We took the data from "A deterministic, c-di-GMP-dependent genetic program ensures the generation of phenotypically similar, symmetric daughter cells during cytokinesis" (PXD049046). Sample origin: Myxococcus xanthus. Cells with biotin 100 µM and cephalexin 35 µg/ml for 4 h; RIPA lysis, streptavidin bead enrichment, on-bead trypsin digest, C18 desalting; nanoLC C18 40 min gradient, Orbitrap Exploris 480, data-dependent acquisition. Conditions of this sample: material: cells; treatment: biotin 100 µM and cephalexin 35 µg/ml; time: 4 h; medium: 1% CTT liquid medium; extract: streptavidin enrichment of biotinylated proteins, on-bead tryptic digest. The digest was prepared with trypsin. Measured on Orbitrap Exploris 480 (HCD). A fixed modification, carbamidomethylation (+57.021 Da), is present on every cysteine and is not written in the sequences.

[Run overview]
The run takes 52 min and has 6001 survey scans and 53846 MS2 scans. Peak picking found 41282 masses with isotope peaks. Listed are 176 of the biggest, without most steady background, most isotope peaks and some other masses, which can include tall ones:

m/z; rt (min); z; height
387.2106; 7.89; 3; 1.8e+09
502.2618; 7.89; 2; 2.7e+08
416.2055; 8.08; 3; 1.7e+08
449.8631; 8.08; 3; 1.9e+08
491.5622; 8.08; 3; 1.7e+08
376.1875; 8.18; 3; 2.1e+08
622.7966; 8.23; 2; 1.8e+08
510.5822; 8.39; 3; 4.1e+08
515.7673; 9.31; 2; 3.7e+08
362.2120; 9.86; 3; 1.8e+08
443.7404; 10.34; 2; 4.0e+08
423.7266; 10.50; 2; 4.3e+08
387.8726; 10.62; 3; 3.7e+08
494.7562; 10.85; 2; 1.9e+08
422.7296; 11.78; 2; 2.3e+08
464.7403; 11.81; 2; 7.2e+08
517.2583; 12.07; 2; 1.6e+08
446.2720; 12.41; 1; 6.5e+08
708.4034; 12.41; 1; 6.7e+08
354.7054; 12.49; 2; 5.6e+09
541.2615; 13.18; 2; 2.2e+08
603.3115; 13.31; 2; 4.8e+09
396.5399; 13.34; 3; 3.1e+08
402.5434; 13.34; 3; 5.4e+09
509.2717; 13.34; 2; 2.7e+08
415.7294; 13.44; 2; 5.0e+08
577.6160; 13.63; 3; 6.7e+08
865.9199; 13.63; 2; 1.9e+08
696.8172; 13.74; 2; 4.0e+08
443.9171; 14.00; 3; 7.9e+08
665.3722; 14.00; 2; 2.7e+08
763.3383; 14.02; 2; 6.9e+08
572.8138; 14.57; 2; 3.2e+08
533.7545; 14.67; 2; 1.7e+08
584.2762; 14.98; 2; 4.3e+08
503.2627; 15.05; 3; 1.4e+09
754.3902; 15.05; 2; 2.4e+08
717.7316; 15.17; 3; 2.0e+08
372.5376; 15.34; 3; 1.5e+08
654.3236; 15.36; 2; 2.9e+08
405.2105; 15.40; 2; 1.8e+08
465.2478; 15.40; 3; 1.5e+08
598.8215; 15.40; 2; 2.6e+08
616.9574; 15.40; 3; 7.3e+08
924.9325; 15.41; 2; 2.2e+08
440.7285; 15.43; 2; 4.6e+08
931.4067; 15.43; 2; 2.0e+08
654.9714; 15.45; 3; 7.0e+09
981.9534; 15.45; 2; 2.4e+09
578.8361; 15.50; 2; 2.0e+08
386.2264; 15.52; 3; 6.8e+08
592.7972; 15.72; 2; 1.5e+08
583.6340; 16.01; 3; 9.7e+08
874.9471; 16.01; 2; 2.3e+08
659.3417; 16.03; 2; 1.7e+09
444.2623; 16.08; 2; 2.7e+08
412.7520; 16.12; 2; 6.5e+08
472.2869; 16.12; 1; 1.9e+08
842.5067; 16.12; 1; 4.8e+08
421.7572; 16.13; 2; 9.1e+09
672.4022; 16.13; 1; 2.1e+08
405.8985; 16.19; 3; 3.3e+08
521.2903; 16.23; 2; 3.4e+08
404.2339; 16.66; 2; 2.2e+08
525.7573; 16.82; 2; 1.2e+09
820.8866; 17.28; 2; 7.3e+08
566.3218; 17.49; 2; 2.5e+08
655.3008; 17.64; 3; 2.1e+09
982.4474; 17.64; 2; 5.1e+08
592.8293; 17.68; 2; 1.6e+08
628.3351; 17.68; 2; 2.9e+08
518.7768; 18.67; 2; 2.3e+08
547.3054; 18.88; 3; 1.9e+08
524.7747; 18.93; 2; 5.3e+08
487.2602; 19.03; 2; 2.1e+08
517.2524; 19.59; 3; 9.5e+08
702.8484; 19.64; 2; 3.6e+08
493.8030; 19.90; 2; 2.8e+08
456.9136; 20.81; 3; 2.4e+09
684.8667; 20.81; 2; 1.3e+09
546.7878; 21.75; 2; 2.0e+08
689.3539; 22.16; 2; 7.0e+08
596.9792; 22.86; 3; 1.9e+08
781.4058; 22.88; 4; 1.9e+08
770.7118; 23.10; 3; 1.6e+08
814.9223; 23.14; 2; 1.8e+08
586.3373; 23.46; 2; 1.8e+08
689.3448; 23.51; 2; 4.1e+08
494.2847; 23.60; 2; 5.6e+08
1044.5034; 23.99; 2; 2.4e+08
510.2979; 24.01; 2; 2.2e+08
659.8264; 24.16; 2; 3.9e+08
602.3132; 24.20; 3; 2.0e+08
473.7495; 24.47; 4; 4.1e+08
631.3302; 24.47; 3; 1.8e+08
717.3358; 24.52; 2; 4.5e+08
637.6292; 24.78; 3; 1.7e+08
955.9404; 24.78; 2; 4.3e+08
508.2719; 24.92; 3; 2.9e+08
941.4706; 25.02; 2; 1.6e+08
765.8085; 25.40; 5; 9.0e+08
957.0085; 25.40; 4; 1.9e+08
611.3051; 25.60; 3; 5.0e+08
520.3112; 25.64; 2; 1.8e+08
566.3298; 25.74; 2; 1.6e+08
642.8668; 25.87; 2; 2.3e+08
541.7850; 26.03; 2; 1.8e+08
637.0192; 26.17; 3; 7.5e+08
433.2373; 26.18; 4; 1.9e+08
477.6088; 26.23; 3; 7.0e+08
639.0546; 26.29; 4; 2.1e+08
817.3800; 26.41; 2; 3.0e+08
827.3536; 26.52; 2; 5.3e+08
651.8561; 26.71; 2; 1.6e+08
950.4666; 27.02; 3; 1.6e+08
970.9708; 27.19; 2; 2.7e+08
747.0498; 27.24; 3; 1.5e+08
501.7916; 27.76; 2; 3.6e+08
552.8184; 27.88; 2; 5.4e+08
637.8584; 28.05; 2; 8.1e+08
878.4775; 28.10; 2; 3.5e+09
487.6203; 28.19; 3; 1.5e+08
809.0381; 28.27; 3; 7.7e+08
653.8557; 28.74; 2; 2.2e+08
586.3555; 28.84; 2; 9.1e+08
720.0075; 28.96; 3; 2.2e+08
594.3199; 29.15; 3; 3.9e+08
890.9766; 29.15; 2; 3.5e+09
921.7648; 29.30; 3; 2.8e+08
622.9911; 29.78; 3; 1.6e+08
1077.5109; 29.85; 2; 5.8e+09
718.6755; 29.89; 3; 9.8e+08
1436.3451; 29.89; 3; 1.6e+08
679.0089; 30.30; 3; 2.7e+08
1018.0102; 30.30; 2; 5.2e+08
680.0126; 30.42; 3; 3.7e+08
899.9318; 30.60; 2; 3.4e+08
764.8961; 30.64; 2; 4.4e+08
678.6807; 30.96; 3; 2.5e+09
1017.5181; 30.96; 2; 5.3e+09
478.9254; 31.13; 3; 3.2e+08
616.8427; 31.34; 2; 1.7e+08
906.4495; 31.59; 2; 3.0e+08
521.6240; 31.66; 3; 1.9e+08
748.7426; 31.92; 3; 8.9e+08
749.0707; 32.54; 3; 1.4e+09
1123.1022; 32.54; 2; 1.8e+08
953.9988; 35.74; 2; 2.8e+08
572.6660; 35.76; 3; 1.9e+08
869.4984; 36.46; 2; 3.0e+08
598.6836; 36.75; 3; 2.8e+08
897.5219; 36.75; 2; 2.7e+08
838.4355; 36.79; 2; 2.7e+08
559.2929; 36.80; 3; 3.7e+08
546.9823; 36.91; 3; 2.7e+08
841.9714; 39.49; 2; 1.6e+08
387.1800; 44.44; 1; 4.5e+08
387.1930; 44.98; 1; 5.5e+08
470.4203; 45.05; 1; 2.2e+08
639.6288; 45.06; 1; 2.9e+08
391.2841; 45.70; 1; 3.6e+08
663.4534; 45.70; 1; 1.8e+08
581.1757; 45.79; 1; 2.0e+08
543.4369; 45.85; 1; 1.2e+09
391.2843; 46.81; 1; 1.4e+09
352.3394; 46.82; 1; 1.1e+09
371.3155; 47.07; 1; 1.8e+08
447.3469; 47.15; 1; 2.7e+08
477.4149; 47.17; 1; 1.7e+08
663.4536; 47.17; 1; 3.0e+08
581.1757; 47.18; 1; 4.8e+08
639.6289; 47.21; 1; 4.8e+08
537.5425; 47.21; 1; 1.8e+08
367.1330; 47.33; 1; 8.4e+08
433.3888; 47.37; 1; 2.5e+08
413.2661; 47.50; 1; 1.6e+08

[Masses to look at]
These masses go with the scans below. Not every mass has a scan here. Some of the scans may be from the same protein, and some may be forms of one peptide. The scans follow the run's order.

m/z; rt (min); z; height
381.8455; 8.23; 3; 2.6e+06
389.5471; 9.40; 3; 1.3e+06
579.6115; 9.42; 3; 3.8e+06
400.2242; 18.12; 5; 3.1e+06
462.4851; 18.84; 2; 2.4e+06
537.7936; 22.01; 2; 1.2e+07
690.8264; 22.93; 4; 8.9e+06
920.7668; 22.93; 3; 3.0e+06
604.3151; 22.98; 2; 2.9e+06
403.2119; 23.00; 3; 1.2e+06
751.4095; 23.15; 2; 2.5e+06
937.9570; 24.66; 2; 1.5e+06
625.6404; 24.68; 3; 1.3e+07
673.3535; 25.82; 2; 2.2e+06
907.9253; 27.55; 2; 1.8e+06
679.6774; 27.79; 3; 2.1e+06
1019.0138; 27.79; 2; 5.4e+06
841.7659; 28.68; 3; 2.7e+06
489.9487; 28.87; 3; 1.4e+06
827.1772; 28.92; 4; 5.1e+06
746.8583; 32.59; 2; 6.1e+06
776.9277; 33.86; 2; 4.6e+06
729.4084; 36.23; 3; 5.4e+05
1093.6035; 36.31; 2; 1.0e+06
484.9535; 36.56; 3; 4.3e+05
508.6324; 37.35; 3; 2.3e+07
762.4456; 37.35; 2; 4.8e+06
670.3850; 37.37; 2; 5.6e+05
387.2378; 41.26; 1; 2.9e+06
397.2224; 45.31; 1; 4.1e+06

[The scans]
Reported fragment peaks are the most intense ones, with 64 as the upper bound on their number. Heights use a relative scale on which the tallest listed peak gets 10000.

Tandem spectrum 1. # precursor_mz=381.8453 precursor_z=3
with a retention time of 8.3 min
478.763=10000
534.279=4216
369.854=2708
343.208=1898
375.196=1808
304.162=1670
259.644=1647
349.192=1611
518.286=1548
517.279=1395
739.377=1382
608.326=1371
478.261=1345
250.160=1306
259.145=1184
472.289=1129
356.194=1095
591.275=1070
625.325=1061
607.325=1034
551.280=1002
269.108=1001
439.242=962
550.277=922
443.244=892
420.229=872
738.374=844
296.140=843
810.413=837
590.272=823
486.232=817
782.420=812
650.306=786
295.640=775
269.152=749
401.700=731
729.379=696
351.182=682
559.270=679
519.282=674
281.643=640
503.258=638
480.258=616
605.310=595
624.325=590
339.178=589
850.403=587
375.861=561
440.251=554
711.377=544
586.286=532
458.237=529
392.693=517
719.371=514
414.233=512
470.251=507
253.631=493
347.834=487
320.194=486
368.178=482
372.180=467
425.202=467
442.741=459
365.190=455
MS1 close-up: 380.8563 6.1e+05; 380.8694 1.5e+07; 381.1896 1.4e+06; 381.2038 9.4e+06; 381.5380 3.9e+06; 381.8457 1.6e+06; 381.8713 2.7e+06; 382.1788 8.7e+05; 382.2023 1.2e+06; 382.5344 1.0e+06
Labelled peaks:
- 304.162: y2
- 375.196: y3
- 503.258: y4
- 269.108: b2
- 368.178: b3
- 425.202: b4
- 486.232: y4-NH3
Peptide candidates:
1. MHVGSEQAER, probability 90%
Source protein: Phage holin family protein (HNV28_24025, A0A7Y4MT91)
Another precursor seems to contribute: GQARPNPAMAK, charge 3, m/z 380.87; its peaks: y3 349.192, y4 420.229, y5 517.279, b6 624.325

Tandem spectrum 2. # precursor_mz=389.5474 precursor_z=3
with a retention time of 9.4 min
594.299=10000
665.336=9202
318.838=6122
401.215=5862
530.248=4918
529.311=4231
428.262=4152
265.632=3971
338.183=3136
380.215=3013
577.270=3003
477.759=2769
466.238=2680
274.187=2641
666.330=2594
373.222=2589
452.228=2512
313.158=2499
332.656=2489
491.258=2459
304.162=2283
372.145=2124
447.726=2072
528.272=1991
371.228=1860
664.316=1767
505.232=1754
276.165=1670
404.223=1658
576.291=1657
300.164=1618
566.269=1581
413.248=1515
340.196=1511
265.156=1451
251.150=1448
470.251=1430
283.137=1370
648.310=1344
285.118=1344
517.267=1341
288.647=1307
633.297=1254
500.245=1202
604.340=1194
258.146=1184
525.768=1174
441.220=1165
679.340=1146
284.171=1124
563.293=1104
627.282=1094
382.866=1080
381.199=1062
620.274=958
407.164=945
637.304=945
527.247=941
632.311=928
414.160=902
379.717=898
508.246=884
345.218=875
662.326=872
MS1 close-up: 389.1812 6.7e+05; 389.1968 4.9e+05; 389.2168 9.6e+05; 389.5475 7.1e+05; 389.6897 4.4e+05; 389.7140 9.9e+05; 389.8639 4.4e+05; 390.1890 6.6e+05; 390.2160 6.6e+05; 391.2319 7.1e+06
Labelled peaks:
- 276.165: y2
- 404.223: y3
- 491.258: y4
- 604.340: y5
- 563.293: b5
Peptide candidates:
1. AKHPELSQTR, probability 55%
Source protein: Iron compound ABC transporter, periplasmic iron compound-binding protein (MXAN_6000, Q1CZN8), if the peptide is right

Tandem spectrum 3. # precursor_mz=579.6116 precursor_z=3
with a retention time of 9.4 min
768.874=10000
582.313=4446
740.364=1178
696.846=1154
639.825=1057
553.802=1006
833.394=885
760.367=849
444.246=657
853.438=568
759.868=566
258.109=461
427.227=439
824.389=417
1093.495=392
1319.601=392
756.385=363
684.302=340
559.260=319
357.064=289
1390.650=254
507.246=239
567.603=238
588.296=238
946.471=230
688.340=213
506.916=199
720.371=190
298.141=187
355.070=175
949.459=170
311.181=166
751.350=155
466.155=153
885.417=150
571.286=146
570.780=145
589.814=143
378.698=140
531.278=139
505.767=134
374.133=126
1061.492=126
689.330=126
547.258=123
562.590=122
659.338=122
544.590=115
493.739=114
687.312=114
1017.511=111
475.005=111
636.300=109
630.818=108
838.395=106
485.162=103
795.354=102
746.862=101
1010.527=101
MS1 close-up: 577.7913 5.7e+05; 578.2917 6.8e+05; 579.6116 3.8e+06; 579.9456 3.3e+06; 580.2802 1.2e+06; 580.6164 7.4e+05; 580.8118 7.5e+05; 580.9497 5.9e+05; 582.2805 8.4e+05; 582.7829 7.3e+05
Labelled peaks:
- 444.246: y4
- 531.278: y5
- 588.296: y6
- 659.338: y7
- 756.385: y8
- 378.698: y8 2+
- 853.438: y9
- 427.227: y9 2+
- 553.802: y11 2+
- 582.313: y12 2+
- 639.825: y13 2+
- 696.846: y14 2+
- 740.364: y15 2+
- 768.874: y16 2+
- 833.394: y17 2+
- 258.109: b3
- 630.818: y13-H2O 2+
- 688.340: y14-NH3 2+
- 759.868: y16-H2O 2+
- 760.367: y16-NH3 2+
- 824.389: y17-H2O 2+
- 687.312: b15-NH3 2+
- 298.141: internal-PEA
- 311.181: internal-GPR
- 374.133: internal-GSND
Peptide candidates:
1. AEGSNDGPRPPAGSPEAK, probability 99%
Source protein: Iron compound ABC transporter, periplasmic iron compound-binding protein (MXAN_6000, Q1CZN8)

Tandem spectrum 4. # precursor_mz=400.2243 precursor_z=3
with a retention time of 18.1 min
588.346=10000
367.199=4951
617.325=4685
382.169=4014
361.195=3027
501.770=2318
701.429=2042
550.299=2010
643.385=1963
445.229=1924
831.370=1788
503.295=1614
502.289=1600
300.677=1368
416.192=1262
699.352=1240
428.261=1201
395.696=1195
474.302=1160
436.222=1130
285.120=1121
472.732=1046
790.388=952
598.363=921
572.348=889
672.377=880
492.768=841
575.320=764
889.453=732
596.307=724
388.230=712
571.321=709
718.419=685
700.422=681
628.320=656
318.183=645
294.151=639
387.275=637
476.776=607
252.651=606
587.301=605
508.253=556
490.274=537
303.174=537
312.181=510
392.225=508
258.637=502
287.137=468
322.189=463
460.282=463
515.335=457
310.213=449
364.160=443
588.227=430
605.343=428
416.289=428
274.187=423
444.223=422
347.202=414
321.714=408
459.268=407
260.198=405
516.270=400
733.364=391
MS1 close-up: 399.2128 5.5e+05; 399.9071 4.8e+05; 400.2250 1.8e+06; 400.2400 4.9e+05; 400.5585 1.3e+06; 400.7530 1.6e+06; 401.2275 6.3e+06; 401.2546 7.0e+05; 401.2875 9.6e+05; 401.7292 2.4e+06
Labelled peaks: -
Peptide candidates: not identified

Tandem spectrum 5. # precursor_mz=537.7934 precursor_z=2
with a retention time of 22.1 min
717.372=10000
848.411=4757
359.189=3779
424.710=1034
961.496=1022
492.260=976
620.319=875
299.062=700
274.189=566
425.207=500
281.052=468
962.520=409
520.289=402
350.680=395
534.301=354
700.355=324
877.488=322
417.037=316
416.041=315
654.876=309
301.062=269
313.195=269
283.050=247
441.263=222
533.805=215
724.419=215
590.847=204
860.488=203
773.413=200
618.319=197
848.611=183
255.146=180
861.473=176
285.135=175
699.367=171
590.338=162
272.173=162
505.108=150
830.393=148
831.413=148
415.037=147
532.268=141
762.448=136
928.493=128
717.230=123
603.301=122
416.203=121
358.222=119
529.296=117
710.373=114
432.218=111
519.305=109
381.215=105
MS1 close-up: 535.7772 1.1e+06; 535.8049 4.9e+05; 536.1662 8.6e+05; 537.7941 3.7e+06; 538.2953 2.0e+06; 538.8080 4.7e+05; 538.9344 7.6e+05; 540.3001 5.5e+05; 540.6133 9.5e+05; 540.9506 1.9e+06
Labelled peaks:
- 274.189: y2
- 492.260: y4
- 620.319: y5
- 717.372: y6
- 359.189: y6 2+
- 848.411: y7
- 424.710: y7 2+
- 961.496: y8
- 699.367: y6-H2O
- 350.680: y6-NH3 2+
Peptide candidates:
1. ILMPQSMVR, probability 99%
Source protein: Biotin synthase (bioB, Q1DCV9)

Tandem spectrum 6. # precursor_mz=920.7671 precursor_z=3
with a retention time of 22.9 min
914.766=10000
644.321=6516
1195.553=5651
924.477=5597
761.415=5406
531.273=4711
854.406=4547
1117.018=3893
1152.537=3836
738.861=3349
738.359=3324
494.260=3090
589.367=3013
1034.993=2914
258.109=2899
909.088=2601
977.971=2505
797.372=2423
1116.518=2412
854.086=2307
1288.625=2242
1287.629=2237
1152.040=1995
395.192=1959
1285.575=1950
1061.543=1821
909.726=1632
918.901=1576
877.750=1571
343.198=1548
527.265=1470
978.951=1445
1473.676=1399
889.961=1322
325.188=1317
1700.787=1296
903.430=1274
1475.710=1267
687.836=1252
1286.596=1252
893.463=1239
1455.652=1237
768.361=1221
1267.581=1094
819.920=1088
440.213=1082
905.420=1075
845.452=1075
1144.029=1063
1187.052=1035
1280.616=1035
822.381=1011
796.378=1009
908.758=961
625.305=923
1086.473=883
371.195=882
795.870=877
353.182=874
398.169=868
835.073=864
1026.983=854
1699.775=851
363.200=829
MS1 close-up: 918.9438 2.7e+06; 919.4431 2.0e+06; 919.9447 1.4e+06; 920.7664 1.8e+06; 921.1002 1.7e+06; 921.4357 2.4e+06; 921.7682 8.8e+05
Labelled peaks:
- 363.200: y3
- 589.367: y5
- 761.415: y7
- 924.477: y8
- 1061.543: y9
- 531.273: y9 2+
- 1287.629: y11
- 644.321: y11 2+
- 687.836: y12 2+
- 1475.710: y13
- 738.359: y13 2+
- 795.870: y14 2+
- 977.971: y17 2+
- 1034.993: y18 2+
- 1116.518: y19 2+
- 1152.040: y20 2+
- 1195.553: y21 2+
- 1280.616: y23 2+
- 877.750: y24 3+
- 258.109: b3
- 371.195: b4
- 1285.575: b12
- 1473.676: b14
- 1699.775: b16
- 918.901: b17 2+
- 1086.473: b20 2+
- 1187.052: y21-NH3 2+
- 353.182: b4-H2O
- 440.213: b5-H2O
- 1152.537: b11-H2O
- 1267.581: b12-H2O
- 1455.652: b14-H2O
- 343.198: a4
- 914.766: p-H2O 3+
- 738.861: y13 2+ M+1
- 796.378: y14 2+ M+1
- 1117.018: y19 2+ M+1
- 1288.625: y11 M+1
- 1700.787: b16 M+1
Peptide candidates:
1. EAGLSAYNHNLDTSPEHYGDIISTR, probability 99%
Source protein: Biotin synthase (bioB, Q1DCV9)

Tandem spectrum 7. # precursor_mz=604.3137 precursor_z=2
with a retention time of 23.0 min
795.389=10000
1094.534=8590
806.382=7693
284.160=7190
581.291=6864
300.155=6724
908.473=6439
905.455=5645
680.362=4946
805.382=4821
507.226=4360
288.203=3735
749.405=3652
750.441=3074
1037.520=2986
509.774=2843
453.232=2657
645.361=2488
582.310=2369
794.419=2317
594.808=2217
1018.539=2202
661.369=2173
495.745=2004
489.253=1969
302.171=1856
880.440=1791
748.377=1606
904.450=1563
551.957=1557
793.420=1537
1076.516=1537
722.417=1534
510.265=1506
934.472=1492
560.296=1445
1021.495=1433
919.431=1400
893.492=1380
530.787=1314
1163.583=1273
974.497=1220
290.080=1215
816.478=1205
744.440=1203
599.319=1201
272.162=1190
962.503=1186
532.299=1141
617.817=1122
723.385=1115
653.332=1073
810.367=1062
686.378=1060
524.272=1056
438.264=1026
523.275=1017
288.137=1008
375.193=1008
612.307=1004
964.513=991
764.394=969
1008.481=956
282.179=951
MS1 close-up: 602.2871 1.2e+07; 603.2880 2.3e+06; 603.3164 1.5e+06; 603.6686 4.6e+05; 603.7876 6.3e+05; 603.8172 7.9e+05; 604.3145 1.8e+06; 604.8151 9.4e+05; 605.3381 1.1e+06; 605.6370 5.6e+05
Labelled peaks:
- 524.272: y4
- 581.291: y5
- 680.362: y6
- 795.389: y7
- 908.473: y8
- 1037.520: y9
- 1094.534: y10
- 300.155: b3
- 1076.516: y10-H2O
- 272.162: a3
Peptide candidates:
1. LGELDVGTFEK, probability 99%
Source protein: HTH HARE-type domain-containing protein (MXAN_4155, Q1D4U3)

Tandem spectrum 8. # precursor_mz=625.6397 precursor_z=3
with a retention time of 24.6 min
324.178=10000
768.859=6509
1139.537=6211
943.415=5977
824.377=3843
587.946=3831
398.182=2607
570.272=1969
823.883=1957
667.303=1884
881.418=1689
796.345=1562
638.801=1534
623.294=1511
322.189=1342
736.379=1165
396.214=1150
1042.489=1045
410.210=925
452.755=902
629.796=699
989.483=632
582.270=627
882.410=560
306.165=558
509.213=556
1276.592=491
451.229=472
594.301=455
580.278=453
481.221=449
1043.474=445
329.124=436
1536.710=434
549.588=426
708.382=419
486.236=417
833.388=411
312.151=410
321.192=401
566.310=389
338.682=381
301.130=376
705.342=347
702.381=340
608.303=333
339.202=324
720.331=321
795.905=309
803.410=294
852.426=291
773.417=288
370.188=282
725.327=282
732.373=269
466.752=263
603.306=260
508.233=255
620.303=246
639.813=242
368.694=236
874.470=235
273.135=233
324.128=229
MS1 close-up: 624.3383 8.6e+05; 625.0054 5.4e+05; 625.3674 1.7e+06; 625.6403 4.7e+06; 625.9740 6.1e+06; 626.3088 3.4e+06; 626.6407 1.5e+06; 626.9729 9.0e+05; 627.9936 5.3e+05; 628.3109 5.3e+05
Labelled peaks:
- 322.189: y2
- 451.229: y3
- 580.278: y4
- 667.303: y5
- 796.345: y6
- 943.415: y7
- 1042.489: y8
- 1139.537: y9
- 570.272: y9 2+
- 1276.592: y10
- 638.801: y10 2+
- 720.331: y11 2+
- 1536.710: y12
- 768.859: y12 2+
- 881.418: y14 2+
- 587.946: y14 3+
- 339.202: b3
- 736.379: b6
- 368.694: b6 2+
- 466.752: b8 2+
- 629.796: y10-H2O 2+
- 823.883: y13-H2O 2+
- 824.377: y13-NH3 2+
- 321.192: b3-H2O
- 639.813: b11-NH3 2+
- 708.382: a6
- 273.135: internal-YH-CO
- 301.130: internal-YH
- 398.182: internal-PYH
- 486.236: internal-PQPY
- 594.301: internal-PYHPV
- 623.294: internal-PQPYH
Peptide candidates:
1. LPQPYHPVFESEEFR, probability 99%
Source protein: DUF3341 domain-containing protein (BHS09_30425, A0A4Y6D2V2)
Another precursor seems to contribute: DFDTAVDALER, charge 2, m/z 626.30; its peaks: y5 603.306, y6 702.381, y7 773.417, y9 989.483

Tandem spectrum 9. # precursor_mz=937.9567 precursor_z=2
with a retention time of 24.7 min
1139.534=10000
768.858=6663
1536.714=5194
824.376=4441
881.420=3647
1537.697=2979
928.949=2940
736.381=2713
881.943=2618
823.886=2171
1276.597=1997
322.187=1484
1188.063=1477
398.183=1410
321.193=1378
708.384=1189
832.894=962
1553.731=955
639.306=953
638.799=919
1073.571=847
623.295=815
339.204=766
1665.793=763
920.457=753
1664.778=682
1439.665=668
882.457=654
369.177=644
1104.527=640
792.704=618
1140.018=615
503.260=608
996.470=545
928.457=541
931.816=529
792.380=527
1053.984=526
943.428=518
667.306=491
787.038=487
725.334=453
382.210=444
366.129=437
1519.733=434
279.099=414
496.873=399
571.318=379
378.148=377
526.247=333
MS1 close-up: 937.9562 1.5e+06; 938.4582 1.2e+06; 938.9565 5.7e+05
Same neutral mass as scan 8, at another charge and at about the same time. The peaks in common include that scan's y5, y7, y9, y10, y10 2+, y12, y12 2+ and y14 2+.
Labelled peaks:
- 322.187: y2
- 667.306: y5
- 943.428: y7
- 1139.534: y9
- 1276.597: y10
- 638.799: y10 2+
- 1439.665: y11
- 1536.714: y12
- 768.858: y12 2+
- 1664.778: y13
- 832.894: y13 2+
- 881.420: y14 2+
- 339.204: b3
- 736.381: b6
- 1553.731: b13
- 823.886: y13-H2O 2+
- 824.376: y13-NH3 2+
- 321.193: b3-H2O
- 708.384: a6
- 928.949: p-H2O 2+
- 398.183: internal-PYH
- 623.295: internal-PQPYH
- 639.306: y10 2+ M+1
- 1665.793: y13 M+1
Peptide candidates:
1. LPQPYHPVFESEEFR, probability 99%
Source protein: DUF3341 domain-containing protein (BHS09_30425, A0A4Y6D2V2)

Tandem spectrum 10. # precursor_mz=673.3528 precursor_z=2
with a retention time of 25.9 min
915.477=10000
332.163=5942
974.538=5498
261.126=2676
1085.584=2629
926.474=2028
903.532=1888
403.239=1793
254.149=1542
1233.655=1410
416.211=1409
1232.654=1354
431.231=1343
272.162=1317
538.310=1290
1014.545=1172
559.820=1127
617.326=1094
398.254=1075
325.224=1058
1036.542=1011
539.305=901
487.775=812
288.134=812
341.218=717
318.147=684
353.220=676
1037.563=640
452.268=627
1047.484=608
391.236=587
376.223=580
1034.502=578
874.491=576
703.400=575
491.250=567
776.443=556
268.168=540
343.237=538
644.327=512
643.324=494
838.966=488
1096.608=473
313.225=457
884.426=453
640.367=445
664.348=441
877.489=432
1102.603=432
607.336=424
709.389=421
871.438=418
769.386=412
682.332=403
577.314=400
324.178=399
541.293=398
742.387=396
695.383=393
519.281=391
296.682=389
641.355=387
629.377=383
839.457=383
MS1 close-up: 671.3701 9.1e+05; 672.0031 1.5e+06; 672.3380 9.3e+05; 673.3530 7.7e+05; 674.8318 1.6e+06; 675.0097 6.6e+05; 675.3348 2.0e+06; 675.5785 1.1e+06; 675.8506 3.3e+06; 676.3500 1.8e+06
Labelled peaks:
- 376.223: y4
- 491.250: y5
- 703.400: y7
- 915.477: y9
- 1014.545: y10
- 1085.584: y11
- 261.126: b2
- 332.163: b3
- 431.231: b4
- 742.387: b7
- 268.168: b3-CH4SO
- 403.239: a4
- 641.355: p-CH4SO 2+
- 664.348: p-H2O 2+
- 318.147: internal-M[Oxidation]AV
Peptide candidates:
1. LM[Oxidation]AVPDVLDAASK, probability 99%
Source protein: Biotin synthase (bioB, Q1DCV9)

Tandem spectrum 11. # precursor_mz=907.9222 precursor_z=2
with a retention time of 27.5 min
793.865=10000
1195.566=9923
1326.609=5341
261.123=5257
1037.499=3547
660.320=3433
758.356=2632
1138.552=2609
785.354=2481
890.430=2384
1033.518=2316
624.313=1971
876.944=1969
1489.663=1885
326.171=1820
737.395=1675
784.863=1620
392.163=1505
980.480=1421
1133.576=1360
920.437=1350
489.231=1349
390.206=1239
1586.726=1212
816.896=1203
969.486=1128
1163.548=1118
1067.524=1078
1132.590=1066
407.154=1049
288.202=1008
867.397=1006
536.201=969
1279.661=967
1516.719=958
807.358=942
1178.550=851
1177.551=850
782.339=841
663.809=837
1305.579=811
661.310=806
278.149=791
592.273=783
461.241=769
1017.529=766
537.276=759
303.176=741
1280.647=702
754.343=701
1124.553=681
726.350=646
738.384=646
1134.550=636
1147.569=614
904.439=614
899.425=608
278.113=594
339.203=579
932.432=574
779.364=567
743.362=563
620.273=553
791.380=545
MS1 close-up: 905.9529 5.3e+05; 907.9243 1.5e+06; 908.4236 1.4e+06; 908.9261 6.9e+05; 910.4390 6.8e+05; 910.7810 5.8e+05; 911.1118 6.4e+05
Labelled peaks:
- 303.176: y3
- 390.206: y4
- 537.276: y5
- 624.313: y6
- 737.395: y7
- 980.480: y9
- 1037.499: y10
- 1138.552: y11
- 1195.566: y12
- 1326.609: y13
- 663.809: y13 2+
- 1489.663: y14
- 1586.726: y15
- 793.865: y15 2+
- 326.171: b3
- 489.231: b4
- 620.273: b5
- 1177.551: y12-H2O
- 1178.550: y12-NH3
- 784.863: y15-H2O 2+
- 785.354: y15-NH3 2+
- 461.241: a4
- 261.123: internal-PY
- 392.163: internal-PYM
Peptide candidates:
1. DLPYMGTGNELSFSAGR, probability 99%
Source protein: Type I polyketide synthase (HNV28_07870, A0A7Y4IFE2)
Another precursor seems to contribute: YGGEEFVIIM[Oxidation]PETDAK, charge 2, m/z 907.93; its peaks: b3 278.113, b4 407.154, b5 536.201, y6 660.320, b7 782.339, y7 807.358, y8 920.437, y9 1033.518, y10 1132.590, y11 1279.661

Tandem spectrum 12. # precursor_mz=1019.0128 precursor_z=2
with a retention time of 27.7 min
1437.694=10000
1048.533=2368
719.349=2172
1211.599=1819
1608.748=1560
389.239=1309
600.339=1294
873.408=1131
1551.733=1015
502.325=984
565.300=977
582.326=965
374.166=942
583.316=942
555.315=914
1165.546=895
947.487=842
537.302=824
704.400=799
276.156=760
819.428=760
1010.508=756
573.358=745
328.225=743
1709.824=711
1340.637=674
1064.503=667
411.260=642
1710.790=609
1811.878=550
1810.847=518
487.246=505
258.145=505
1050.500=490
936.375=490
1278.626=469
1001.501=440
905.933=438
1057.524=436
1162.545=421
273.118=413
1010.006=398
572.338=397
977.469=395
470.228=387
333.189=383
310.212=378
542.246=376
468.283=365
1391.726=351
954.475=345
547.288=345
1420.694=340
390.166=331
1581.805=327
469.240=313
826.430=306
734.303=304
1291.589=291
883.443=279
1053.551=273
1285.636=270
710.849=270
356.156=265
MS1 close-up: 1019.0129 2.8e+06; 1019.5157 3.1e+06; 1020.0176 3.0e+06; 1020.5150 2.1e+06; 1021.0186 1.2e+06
Labelled peaks:
- 276.156: y2
- 389.239: y3
- 502.325: y4
- 573.358: y5
- 704.400: y6
- 819.428: y7
- 947.487: y8
- 1048.533: y9
- 1211.599: y10
- 1340.637: y11
- 1437.694: y12
- 719.349: y12 2+
- 1551.733: y13
- 1608.748: y14
- 1709.824: y15
- 1810.847: y16
- 905.933: y16 2+
- 328.225: b3
- 600.339: b6
- 826.430: b8
- 258.145: y2-H2O
- 310.212: b3-H2O
- 411.260: b4-H2O
- 468.283: b5-H2O
- 582.326: b6-H2O
- 583.316: b6-NH3
- 572.338: a6
- 1010.006: p-H2O 2+
- 1010.508: p-NH3 2+
- 273.118: internal-TGN
- 374.166: internal-TTGN
- 390.166: internal-PEY
- 734.303: internal-PEYTQD
Peptide candidates:
1. LLTTGNPEYTQDMALLEK, probability 99%
Source protein: Biotin synthase (bioB, Q1DCV9)

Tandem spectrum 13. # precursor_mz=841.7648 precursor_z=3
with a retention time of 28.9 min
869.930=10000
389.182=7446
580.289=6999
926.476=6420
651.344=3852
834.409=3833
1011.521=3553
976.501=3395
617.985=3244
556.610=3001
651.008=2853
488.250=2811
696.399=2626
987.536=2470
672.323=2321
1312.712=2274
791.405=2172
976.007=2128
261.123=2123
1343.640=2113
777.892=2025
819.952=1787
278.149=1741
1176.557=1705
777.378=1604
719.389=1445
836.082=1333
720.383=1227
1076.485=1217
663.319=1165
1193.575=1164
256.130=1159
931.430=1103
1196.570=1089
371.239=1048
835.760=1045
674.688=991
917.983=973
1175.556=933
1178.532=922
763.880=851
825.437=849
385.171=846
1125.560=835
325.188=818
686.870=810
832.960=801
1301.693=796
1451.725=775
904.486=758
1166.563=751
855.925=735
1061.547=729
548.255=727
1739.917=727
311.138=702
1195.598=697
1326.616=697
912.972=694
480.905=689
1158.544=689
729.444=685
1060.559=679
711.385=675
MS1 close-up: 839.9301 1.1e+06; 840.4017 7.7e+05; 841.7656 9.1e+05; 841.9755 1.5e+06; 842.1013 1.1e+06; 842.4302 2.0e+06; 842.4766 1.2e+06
Labelled peaks:
- 931.430: b8
- 1343.640: b12
- 672.323: b12 2+
- 777.378: b14 2+
- 834.409: b15 2+
- 869.930: b16 2+
- 926.476: b17 2+
- 976.007: b18 2+
- 1011.521: b19 2+
- 1125.560: b21 2+
- 256.130: y3-H2O
- 385.171: y4-H2O
- 389.182: b7-NH3 2+
- 1326.616: b12-NH3
- 663.319: b12-H2O 2+
- 1195.598: b23-H2O 2+
- 835.760: p-H2O 3+
- 836.082: p-NH3 3+
- 325.188: internal-PIN
- 976.501: b18 2+ M+1
Peptide candidates:
1. TLANQEHHPESVPINALVAVEGTP, probability 90%
Source protein: Biotin synthase (bioB, Q1DCV9)

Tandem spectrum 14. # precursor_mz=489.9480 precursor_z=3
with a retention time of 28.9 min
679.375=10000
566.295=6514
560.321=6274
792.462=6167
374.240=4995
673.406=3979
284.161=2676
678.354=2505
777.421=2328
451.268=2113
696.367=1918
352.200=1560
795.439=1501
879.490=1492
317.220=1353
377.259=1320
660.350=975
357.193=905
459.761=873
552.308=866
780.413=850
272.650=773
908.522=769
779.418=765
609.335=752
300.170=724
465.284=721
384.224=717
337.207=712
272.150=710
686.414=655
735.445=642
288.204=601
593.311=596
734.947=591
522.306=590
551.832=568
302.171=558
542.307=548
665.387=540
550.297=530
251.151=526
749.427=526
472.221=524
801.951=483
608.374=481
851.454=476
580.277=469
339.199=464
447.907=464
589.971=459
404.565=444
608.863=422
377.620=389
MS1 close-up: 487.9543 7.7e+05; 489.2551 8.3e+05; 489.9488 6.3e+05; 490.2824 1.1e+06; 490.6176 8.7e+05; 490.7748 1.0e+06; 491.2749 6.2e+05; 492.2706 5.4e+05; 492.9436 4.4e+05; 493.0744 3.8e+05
Labelled peaks:
- 317.220: y3
- 374.240: y4
- 560.321: y5
- 673.406: y6
- 337.207: y6 2+
- 352.200: b3
- 465.284: b4
- 522.306: b5
- 609.335: b6
- 696.367: b7
- 795.439: b8
- 908.522: b9
- 272.150: y5-NH3 2+
- 678.354: b7-H2O
- 777.421: b8-H2O
- 357.193: internal-LWG
Peptide candidates:
1. ITHLGSSVLWGLGK, probability 99%
Source protein: Type I polyketide synthase (HNV28_07870, A0A7Y4IFE2)

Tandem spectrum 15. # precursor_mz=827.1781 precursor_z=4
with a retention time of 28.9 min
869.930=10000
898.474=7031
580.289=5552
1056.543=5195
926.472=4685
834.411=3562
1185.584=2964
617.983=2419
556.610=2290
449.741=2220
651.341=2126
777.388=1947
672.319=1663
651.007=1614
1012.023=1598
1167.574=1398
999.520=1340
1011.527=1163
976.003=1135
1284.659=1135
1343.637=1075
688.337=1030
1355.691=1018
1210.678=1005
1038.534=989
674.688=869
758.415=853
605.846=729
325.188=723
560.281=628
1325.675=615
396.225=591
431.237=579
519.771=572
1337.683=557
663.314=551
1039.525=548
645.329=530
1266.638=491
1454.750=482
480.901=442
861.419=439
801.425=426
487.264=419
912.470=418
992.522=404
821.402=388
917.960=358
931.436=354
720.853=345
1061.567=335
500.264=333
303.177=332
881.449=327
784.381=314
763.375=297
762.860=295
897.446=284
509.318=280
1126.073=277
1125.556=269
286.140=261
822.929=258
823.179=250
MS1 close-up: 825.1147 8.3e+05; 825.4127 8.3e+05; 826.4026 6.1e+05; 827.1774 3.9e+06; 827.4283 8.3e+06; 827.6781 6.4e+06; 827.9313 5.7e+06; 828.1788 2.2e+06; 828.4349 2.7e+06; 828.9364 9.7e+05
Relative to scan 13, the neutral mass is about 782.41 Da heavier. Shared peaks include that scan's b12, b12 2+, b14 2+, b15 2+, b16 2+, b17 2+, b18 2+ and b19 2+.
Labelled peaks:
- 303.177: y2
- 431.237: y3
- 560.281: y4
- 688.337: y5
- 801.425: y6
- 898.474: y7
- 449.741: y7 2+
- 999.520: y8
- 500.264: y8 2+
- 1056.543: y9
- 1185.584: y10
- 1284.659: y11
- 1355.691: y12
- 1454.750: y13
- 931.436: b8
- 1343.637: b12
- 672.319: b12 2+
- 720.853: b13 2+
- 480.901: b13 3+
- 777.388: b14 2+
- 834.411: b15 2+
- 556.610: b15 3+
- 869.930: b16 2+
- 580.289: b16 3+
- 926.472: b17 2+
- 617.983: b17 3+
- 976.003: b18 2+
- 651.007: b18 3+
- 1011.527: b19 2+
- 674.688: b19 3+
- 881.449: y7-NH3
- 1038.534: y9-H2O
- 1039.525: y9-NH3
- 519.771: y9-H2O 2+
- 1167.574: y10-H2O
- 1266.638: y11-H2O
- 1337.683: y12-H2O
- 663.314: b12-H2O 2+
- 861.419: b16-NH3 2+
- 917.960: b17-NH3 2+
- 822.929: p-NH3 4+
- 286.140: internal-VEG
- 325.188: internal-PIN
- 396.225: internal-PINA
- 651.341: b18 3+ M+1
- 823.179: p-NH3 4+ M+1
- 1012.023: b19 2+ M+1
Peptide candidates:
1. TLANQEHHPESVPINALVAVEGTPLQEQQR, probability 99%
Source protein: Biotin synthase (bioB, Q1DCV9)

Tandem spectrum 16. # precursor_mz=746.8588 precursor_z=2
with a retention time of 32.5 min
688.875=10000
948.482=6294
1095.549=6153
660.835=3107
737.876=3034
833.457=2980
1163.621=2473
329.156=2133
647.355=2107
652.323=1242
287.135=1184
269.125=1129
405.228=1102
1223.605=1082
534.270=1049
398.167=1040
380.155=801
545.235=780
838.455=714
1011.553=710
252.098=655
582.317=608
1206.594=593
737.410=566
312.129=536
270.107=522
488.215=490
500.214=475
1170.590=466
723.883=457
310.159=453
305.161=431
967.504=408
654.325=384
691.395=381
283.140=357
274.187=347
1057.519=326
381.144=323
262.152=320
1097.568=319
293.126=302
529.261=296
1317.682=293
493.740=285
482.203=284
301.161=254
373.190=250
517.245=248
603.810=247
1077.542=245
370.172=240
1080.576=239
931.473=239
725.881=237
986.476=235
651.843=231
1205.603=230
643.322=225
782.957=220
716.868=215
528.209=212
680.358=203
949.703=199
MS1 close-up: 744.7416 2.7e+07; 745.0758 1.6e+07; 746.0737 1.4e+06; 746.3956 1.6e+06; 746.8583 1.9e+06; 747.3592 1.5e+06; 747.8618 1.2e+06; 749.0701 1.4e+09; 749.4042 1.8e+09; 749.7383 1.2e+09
Labelled peaks:
- 274.187: y2
- 405.228: y3
- 534.270: y4
- 647.355: y5
- 833.457: y7
- 948.482: y8
- 1095.549: y9
- 1223.605: y10
- 660.835: y11 2+
- 270.107: b3
- 398.167: b4
- 545.235: b5
- 517.245: y4-NH3
- 1077.542: y9-H2O
- 1205.603: y10-H2O
- 652.323: y11-NH3 2+
- 252.098: b3-H2O
- 380.155: b4-H2O
- 381.144: b4-NH3
- 528.209: b5-NH3
- 370.172: a4
- 283.140: internal-GPQ
- 373.190: internal-PQF
- 488.215: internal-PQFD
Peptide candidates:
1. DGPQFDSVLEMVR, probability 99%
Source protein: Biotin synthase (bioB, Q1DCV9)

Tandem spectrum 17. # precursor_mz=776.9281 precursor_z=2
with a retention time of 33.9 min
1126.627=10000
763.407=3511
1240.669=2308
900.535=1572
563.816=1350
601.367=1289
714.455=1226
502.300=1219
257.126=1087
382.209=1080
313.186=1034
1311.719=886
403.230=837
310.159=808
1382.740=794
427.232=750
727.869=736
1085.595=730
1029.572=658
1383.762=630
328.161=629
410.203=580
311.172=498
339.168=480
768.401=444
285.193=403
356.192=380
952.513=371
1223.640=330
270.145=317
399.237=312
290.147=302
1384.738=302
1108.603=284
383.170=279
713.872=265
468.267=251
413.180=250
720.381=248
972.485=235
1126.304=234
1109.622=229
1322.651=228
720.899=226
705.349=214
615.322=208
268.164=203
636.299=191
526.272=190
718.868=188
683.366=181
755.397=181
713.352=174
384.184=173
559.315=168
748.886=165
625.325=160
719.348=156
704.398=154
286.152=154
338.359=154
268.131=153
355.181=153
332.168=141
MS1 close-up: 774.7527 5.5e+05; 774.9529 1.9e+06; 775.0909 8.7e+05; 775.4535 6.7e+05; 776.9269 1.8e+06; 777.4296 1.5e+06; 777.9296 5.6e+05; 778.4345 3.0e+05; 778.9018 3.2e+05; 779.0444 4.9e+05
Labelled peaks:
- 290.147: y2
- 403.230: y3
- 502.300: y4
- 601.367: y5
- 714.455: y6
- 900.535: y7
- 1029.572: y8
- 1126.627: y9
- 563.816: y9 2+
- 1240.669: y10
- 1311.719: y11
- 1382.740: y12
- 313.186: b4
- 427.232: b5
- 1108.603: y9-H2O
- 1223.640: y10-NH3
- 683.366: y12-NH3 2+
- 410.203: b5-NH3
- 636.299: b7-NH3
- 285.193: a4
- 399.237: a5
- 257.126: internal-AAN
- 356.192: internal-VAAN
- 413.180: internal-PEW
Peptide candidates:
1. AVAANPEWLVVLDR, probability 99%
Source protein: Iron compound ABC transporter, periplasmic iron compound-binding protein (MXAN_6000, Q1CZN8)

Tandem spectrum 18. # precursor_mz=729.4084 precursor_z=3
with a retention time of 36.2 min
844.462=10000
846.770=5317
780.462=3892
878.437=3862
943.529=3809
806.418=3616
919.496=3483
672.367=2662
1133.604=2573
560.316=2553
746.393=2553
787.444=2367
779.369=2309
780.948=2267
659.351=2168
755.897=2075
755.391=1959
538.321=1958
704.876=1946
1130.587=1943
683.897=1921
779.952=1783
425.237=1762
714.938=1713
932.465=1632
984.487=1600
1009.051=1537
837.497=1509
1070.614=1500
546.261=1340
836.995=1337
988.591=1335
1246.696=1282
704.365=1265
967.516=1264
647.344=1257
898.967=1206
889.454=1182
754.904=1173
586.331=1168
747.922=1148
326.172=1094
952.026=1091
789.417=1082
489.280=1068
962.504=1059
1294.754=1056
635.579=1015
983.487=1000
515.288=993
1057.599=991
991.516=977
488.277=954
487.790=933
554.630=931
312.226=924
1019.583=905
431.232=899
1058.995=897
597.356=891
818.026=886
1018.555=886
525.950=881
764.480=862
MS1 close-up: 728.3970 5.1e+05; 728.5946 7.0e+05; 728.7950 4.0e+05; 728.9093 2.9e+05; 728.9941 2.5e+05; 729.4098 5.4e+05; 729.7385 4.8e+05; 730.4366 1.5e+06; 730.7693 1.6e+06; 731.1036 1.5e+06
Labelled peaks:
- 489.280: y4
- 560.316: y5
- 787.444: y8
- 844.462: y9
- 943.529: y10
- 312.226: b3
- 597.356: b6
- 967.516: b9
- 1130.587: b10
Peptide candidates:
1. VIVVDAPSWYIVGGGIANVTR, probability 90%
Source protein: Iron compound ABC transporter, periplasmic iron compound-binding protein (MXAN_6000, Q1CZN8)

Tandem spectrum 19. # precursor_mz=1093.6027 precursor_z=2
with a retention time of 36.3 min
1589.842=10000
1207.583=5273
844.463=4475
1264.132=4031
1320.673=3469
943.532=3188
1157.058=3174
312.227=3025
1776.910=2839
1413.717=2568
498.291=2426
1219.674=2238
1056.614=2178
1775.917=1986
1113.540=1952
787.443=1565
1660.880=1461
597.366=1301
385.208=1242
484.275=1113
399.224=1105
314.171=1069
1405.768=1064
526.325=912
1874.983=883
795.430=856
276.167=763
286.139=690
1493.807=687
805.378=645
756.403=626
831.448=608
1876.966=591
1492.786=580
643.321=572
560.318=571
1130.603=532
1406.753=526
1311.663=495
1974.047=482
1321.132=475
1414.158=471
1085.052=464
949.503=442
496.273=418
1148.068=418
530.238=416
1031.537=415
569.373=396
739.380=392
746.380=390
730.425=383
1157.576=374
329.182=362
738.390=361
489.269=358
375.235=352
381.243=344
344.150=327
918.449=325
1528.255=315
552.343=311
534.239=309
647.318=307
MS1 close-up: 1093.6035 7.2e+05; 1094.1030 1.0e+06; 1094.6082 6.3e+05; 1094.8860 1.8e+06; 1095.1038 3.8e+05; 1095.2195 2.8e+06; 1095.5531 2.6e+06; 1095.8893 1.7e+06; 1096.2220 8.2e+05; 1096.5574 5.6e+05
Same neutral mass as scan 18, at another charge and at about the same time. Shared peaks include that scan's b3, b6, b10, y4, y5, y8, y9 and y10.
Labelled peaks:
- 276.167: y2
- 375.235: y3
- 489.269: y4
- 560.318: y5
- 730.425: y7
- 787.443: y8
- 844.463: y9
- 943.532: y10
- 1056.614: y11
- 1219.674: y12
- 1405.768: y13
- 1492.786: y14
- 1589.842: y15
- 795.430: y15 2+
- 1660.880: y16
- 1775.917: y17
- 1874.983: y18
- 1974.047: y19
- 312.227: b3
- 526.325: b5
- 597.366: b6
- 1130.603: b10
- 738.390: y14-NH3 2+
- 949.503: b9-H2O
- 286.139: internal-VDA
- 314.171: internal-VVD
- 385.208: internal-VVDA
- 534.239: internal-PSWY
- 647.318: internal-PSWYI
- 1776.910: y17 M+1
Peptide candidates:
1. VIVVDAPSWYIVGGGIANVTR, probability 99%
Source protein: Iron compound ABC transporter, periplasmic iron compound-binding protein (MXAN_6000, Q1CZN8)

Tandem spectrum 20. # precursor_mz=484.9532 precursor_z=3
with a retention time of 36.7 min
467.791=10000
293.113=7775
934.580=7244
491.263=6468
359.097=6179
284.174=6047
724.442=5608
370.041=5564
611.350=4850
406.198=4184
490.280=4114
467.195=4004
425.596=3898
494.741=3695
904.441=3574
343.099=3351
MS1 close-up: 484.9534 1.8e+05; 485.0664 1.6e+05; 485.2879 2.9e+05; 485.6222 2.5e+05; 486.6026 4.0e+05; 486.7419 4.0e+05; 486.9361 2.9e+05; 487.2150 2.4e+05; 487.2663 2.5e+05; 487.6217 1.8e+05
Labelled peaks:
- 284.174: y2
- 611.350: y5
- 724.442: y6
- 934.580: y8
- 467.791: y8 2+
- 406.198: b3
- 293.113: internal-YE
Peptide candidates:
1. LYELPLLDLVHK, probability 90%
Source protein: Biotin synthase (bioB, Q1DCV9)

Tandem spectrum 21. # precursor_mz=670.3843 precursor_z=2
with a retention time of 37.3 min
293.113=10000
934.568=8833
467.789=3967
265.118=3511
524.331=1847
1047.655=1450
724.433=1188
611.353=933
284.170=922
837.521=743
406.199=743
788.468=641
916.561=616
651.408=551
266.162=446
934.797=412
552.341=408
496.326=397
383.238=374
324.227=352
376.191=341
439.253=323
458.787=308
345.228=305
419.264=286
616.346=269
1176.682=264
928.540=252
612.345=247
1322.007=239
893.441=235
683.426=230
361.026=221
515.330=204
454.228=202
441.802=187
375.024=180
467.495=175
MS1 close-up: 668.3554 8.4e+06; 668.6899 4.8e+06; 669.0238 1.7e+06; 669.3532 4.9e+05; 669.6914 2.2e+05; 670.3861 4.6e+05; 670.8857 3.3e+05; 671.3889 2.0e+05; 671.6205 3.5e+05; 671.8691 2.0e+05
Compared with scan 20, the neutral mass is about 113.08 Da lighter. The peaks in common include that scan's y2, y5, y6, y8 and y8 2+. Moved by the same mass: scan 20's b3 to 293.113 (b2 here).
Labelled peaks:
- 284.170: y2
- 383.238: y3
- 496.326: y4
- 611.353: y5
- 724.433: y6
- 837.521: y7
- 419.264: y7 2+
- 934.568: y8
- 467.789: y8 2+
- 1047.655: y9
- 524.331: y9 2+
- 1176.682: y10
- 293.113: b2
- 406.199: b3
- 266.162: y2-H2O
- 916.561: y8-H2O
- 458.787: y8-H2O 2+
- 515.330: y9-H2O 2+
- 265.118: a2
- 324.227: internal-LPL
- 439.253: internal-PLLD
- 552.341: internal-PLLDL
- 651.408: internal-PLLDLV
Peptide candidates:
1. YELPLLDLVHK, probability 99%
Source protein: Biotin synthase (bioB, Q1DCV9)

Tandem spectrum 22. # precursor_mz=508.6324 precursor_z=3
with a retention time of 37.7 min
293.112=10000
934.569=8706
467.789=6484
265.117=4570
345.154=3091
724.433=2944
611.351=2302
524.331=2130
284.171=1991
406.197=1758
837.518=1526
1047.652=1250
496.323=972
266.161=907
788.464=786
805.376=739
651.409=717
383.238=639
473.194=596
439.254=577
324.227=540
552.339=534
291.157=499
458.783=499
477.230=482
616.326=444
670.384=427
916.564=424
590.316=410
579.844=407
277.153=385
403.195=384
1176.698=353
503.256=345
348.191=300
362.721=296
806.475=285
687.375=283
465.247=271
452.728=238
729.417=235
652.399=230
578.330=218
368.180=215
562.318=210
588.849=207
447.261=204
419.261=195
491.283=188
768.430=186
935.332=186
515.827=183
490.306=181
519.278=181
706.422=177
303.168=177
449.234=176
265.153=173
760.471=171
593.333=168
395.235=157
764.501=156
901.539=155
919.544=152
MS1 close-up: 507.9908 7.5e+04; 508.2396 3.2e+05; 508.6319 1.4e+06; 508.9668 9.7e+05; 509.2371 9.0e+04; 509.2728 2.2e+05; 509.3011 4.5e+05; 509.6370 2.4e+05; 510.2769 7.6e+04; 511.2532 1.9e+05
Compared with scan 20, this peptide measures about 71.04 Da heavier. Shared peaks include scan 20's y2, y5, y6, y8 and y8 2+. Shifted by that mass: scan 20's b3 to 477.230 (b4 here).
Labelled peaks:
- 284.171: y2
- 383.238: y3
- 496.323: y4
- 611.351: y5
- 724.433: y6
- 362.721: y6 2+
- 837.518: y7
- 419.261: y7 2+
- 934.569: y8
- 467.789: y8 2+
- 1047.652: y9
- 524.331: y9 2+
- 1176.698: y10
- 588.849: y10 2+
- 670.384: y11 2+
- 447.261: y11 3+
- 348.191: b3
- 477.230: b4
- 590.316: b5
- 687.375: b6
- 266.161: y2-H2O
- 593.333: y5-H2O
- 706.422: y6-H2O
- 916.564: y8-H2O
- 458.783: y8-H2O 2+
- 579.844: y10-H2O 2+
- 265.117: internal-YE-CO
- 277.153: internal-LY
- 293.112: internal-YE
- 324.227: internal-LPL
- 406.197: internal-LYE
- 439.254: internal-PLLD
- 465.247: internal-DLVH
- 519.278: internal-LYEL
- 552.339: internal-PLLDL
- 651.409: internal-PLLDLV
Peptide candidates:
1. ALYELPLLDLVHK, probability 99%
Source protein: Biotin synthase (bioB, Q1DCV9)

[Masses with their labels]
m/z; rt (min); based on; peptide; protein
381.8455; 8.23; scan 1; MHVGSEQAER; Phage holin family protein (A0A7Y4MT91)
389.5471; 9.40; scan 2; AKHPELSQTR (uncertain); Iron compound ABC transporter, periplasmic iron compound-binding protein (Q1CZN8), if the peptide is right
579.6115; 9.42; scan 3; AEGSNDGPRPPAGSPEAK; Iron compound ABC transporter, periplasmic iron compound-binding protein (Q1CZN8)
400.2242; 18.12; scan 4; unknown; -
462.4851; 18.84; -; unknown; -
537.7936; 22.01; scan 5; ILMPQSMVR; bioB
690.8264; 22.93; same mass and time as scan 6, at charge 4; EAGLSAYNHNLDTSPEHYGDIISTR; bioB
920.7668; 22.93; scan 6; EAGLSAYNHNLDTSPEHYGDIISTR; bioB
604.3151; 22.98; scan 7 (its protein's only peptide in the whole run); LGELDVGTFEK; HTH HARE-type domain-containing protein (Q1D4U3) (rests on one peptide)
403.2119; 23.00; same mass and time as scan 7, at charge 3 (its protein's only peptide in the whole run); LGELDVGTFEK; HTH HARE-type domain-containing protein (Q1D4U3) (rests on one peptide)
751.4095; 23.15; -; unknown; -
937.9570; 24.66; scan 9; LPQPYHPVFESEEFR; DUF3341 domain-containing protein (A0A4Y6D2V2)
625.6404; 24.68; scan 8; LPQPYHPVFESEEFR; DUF3341 domain-containing protein (A0A4Y6D2V2)
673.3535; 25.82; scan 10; LM[Oxidation]AVPDVLDAASK; bioB
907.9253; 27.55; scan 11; DLPYMGTGNELSFSAGR; Type I polyketide synthase (A0A7Y4IFE2)
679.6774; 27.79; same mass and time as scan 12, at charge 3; LLTTGNPEYTQDMALLEK; bioB
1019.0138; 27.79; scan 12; LLTTGNPEYTQDMALLEK; bioB
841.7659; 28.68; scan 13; TLANQEHHPESVPINALVAVEGTP; bioB
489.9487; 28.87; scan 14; ITHLGSSVLWGLGK; Type I polyketide synthase (A0A7Y4IFE2)
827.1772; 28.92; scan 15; TLANQEHHPESVPINALVAVEGTPLQEQQR; bioB
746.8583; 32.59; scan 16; DGPQFDSVLEMVR; bioB
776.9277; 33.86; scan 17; AVAANPEWLVVLDR; Iron compound ABC transporter, periplasmic iron compound-binding protein (Q1CZN8)
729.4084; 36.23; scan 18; VIVVDAPSWYIVGGGIANVTR; Iron compound ABC transporter, periplasmic iron compound-binding protein (Q1CZN8)
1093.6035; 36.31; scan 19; VIVVDAPSWYIVGGGIANVTR; Iron compound ABC transporter, periplasmic iron compound-binding protein (Q1CZN8)
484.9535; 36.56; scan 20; LYELPLLDLVHK; bioB
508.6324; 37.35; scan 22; ALYELPLLDLVHK; bioB
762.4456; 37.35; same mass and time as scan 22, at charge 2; ALYELPLLDLVHK; bioB
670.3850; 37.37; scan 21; YELPLLDLVHK; bioB
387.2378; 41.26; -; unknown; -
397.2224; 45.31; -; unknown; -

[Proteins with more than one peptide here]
- Scans 3, 17, 18 and 19: 3 peptides of Iron compound ABC transporter, periplasmic iron compound-binding protein (MXAN_6000, Q1CZN8). These scans cover residues 212-229, 242-255 and 287-307 of its 318 residues. Scan 2 may belong here too.
- Scans 5, 6, 10, 12, 13, 15, 16, 20, 21 and 22: 10 peptides of Biotin synthase (bioB, Q1DCV9). These scans cover residues 40-52, 101-113, 133-145, 171-195, 235-264, 279-287 and 317-334 of its 346 residues.
- Scans 11 and 14: 2 peptides of Type I polyketide synthase (HNV28_07870, A0A7Y4IFE2). These scans cover residues 178-194 and 1383-1396 of its 1852 residues.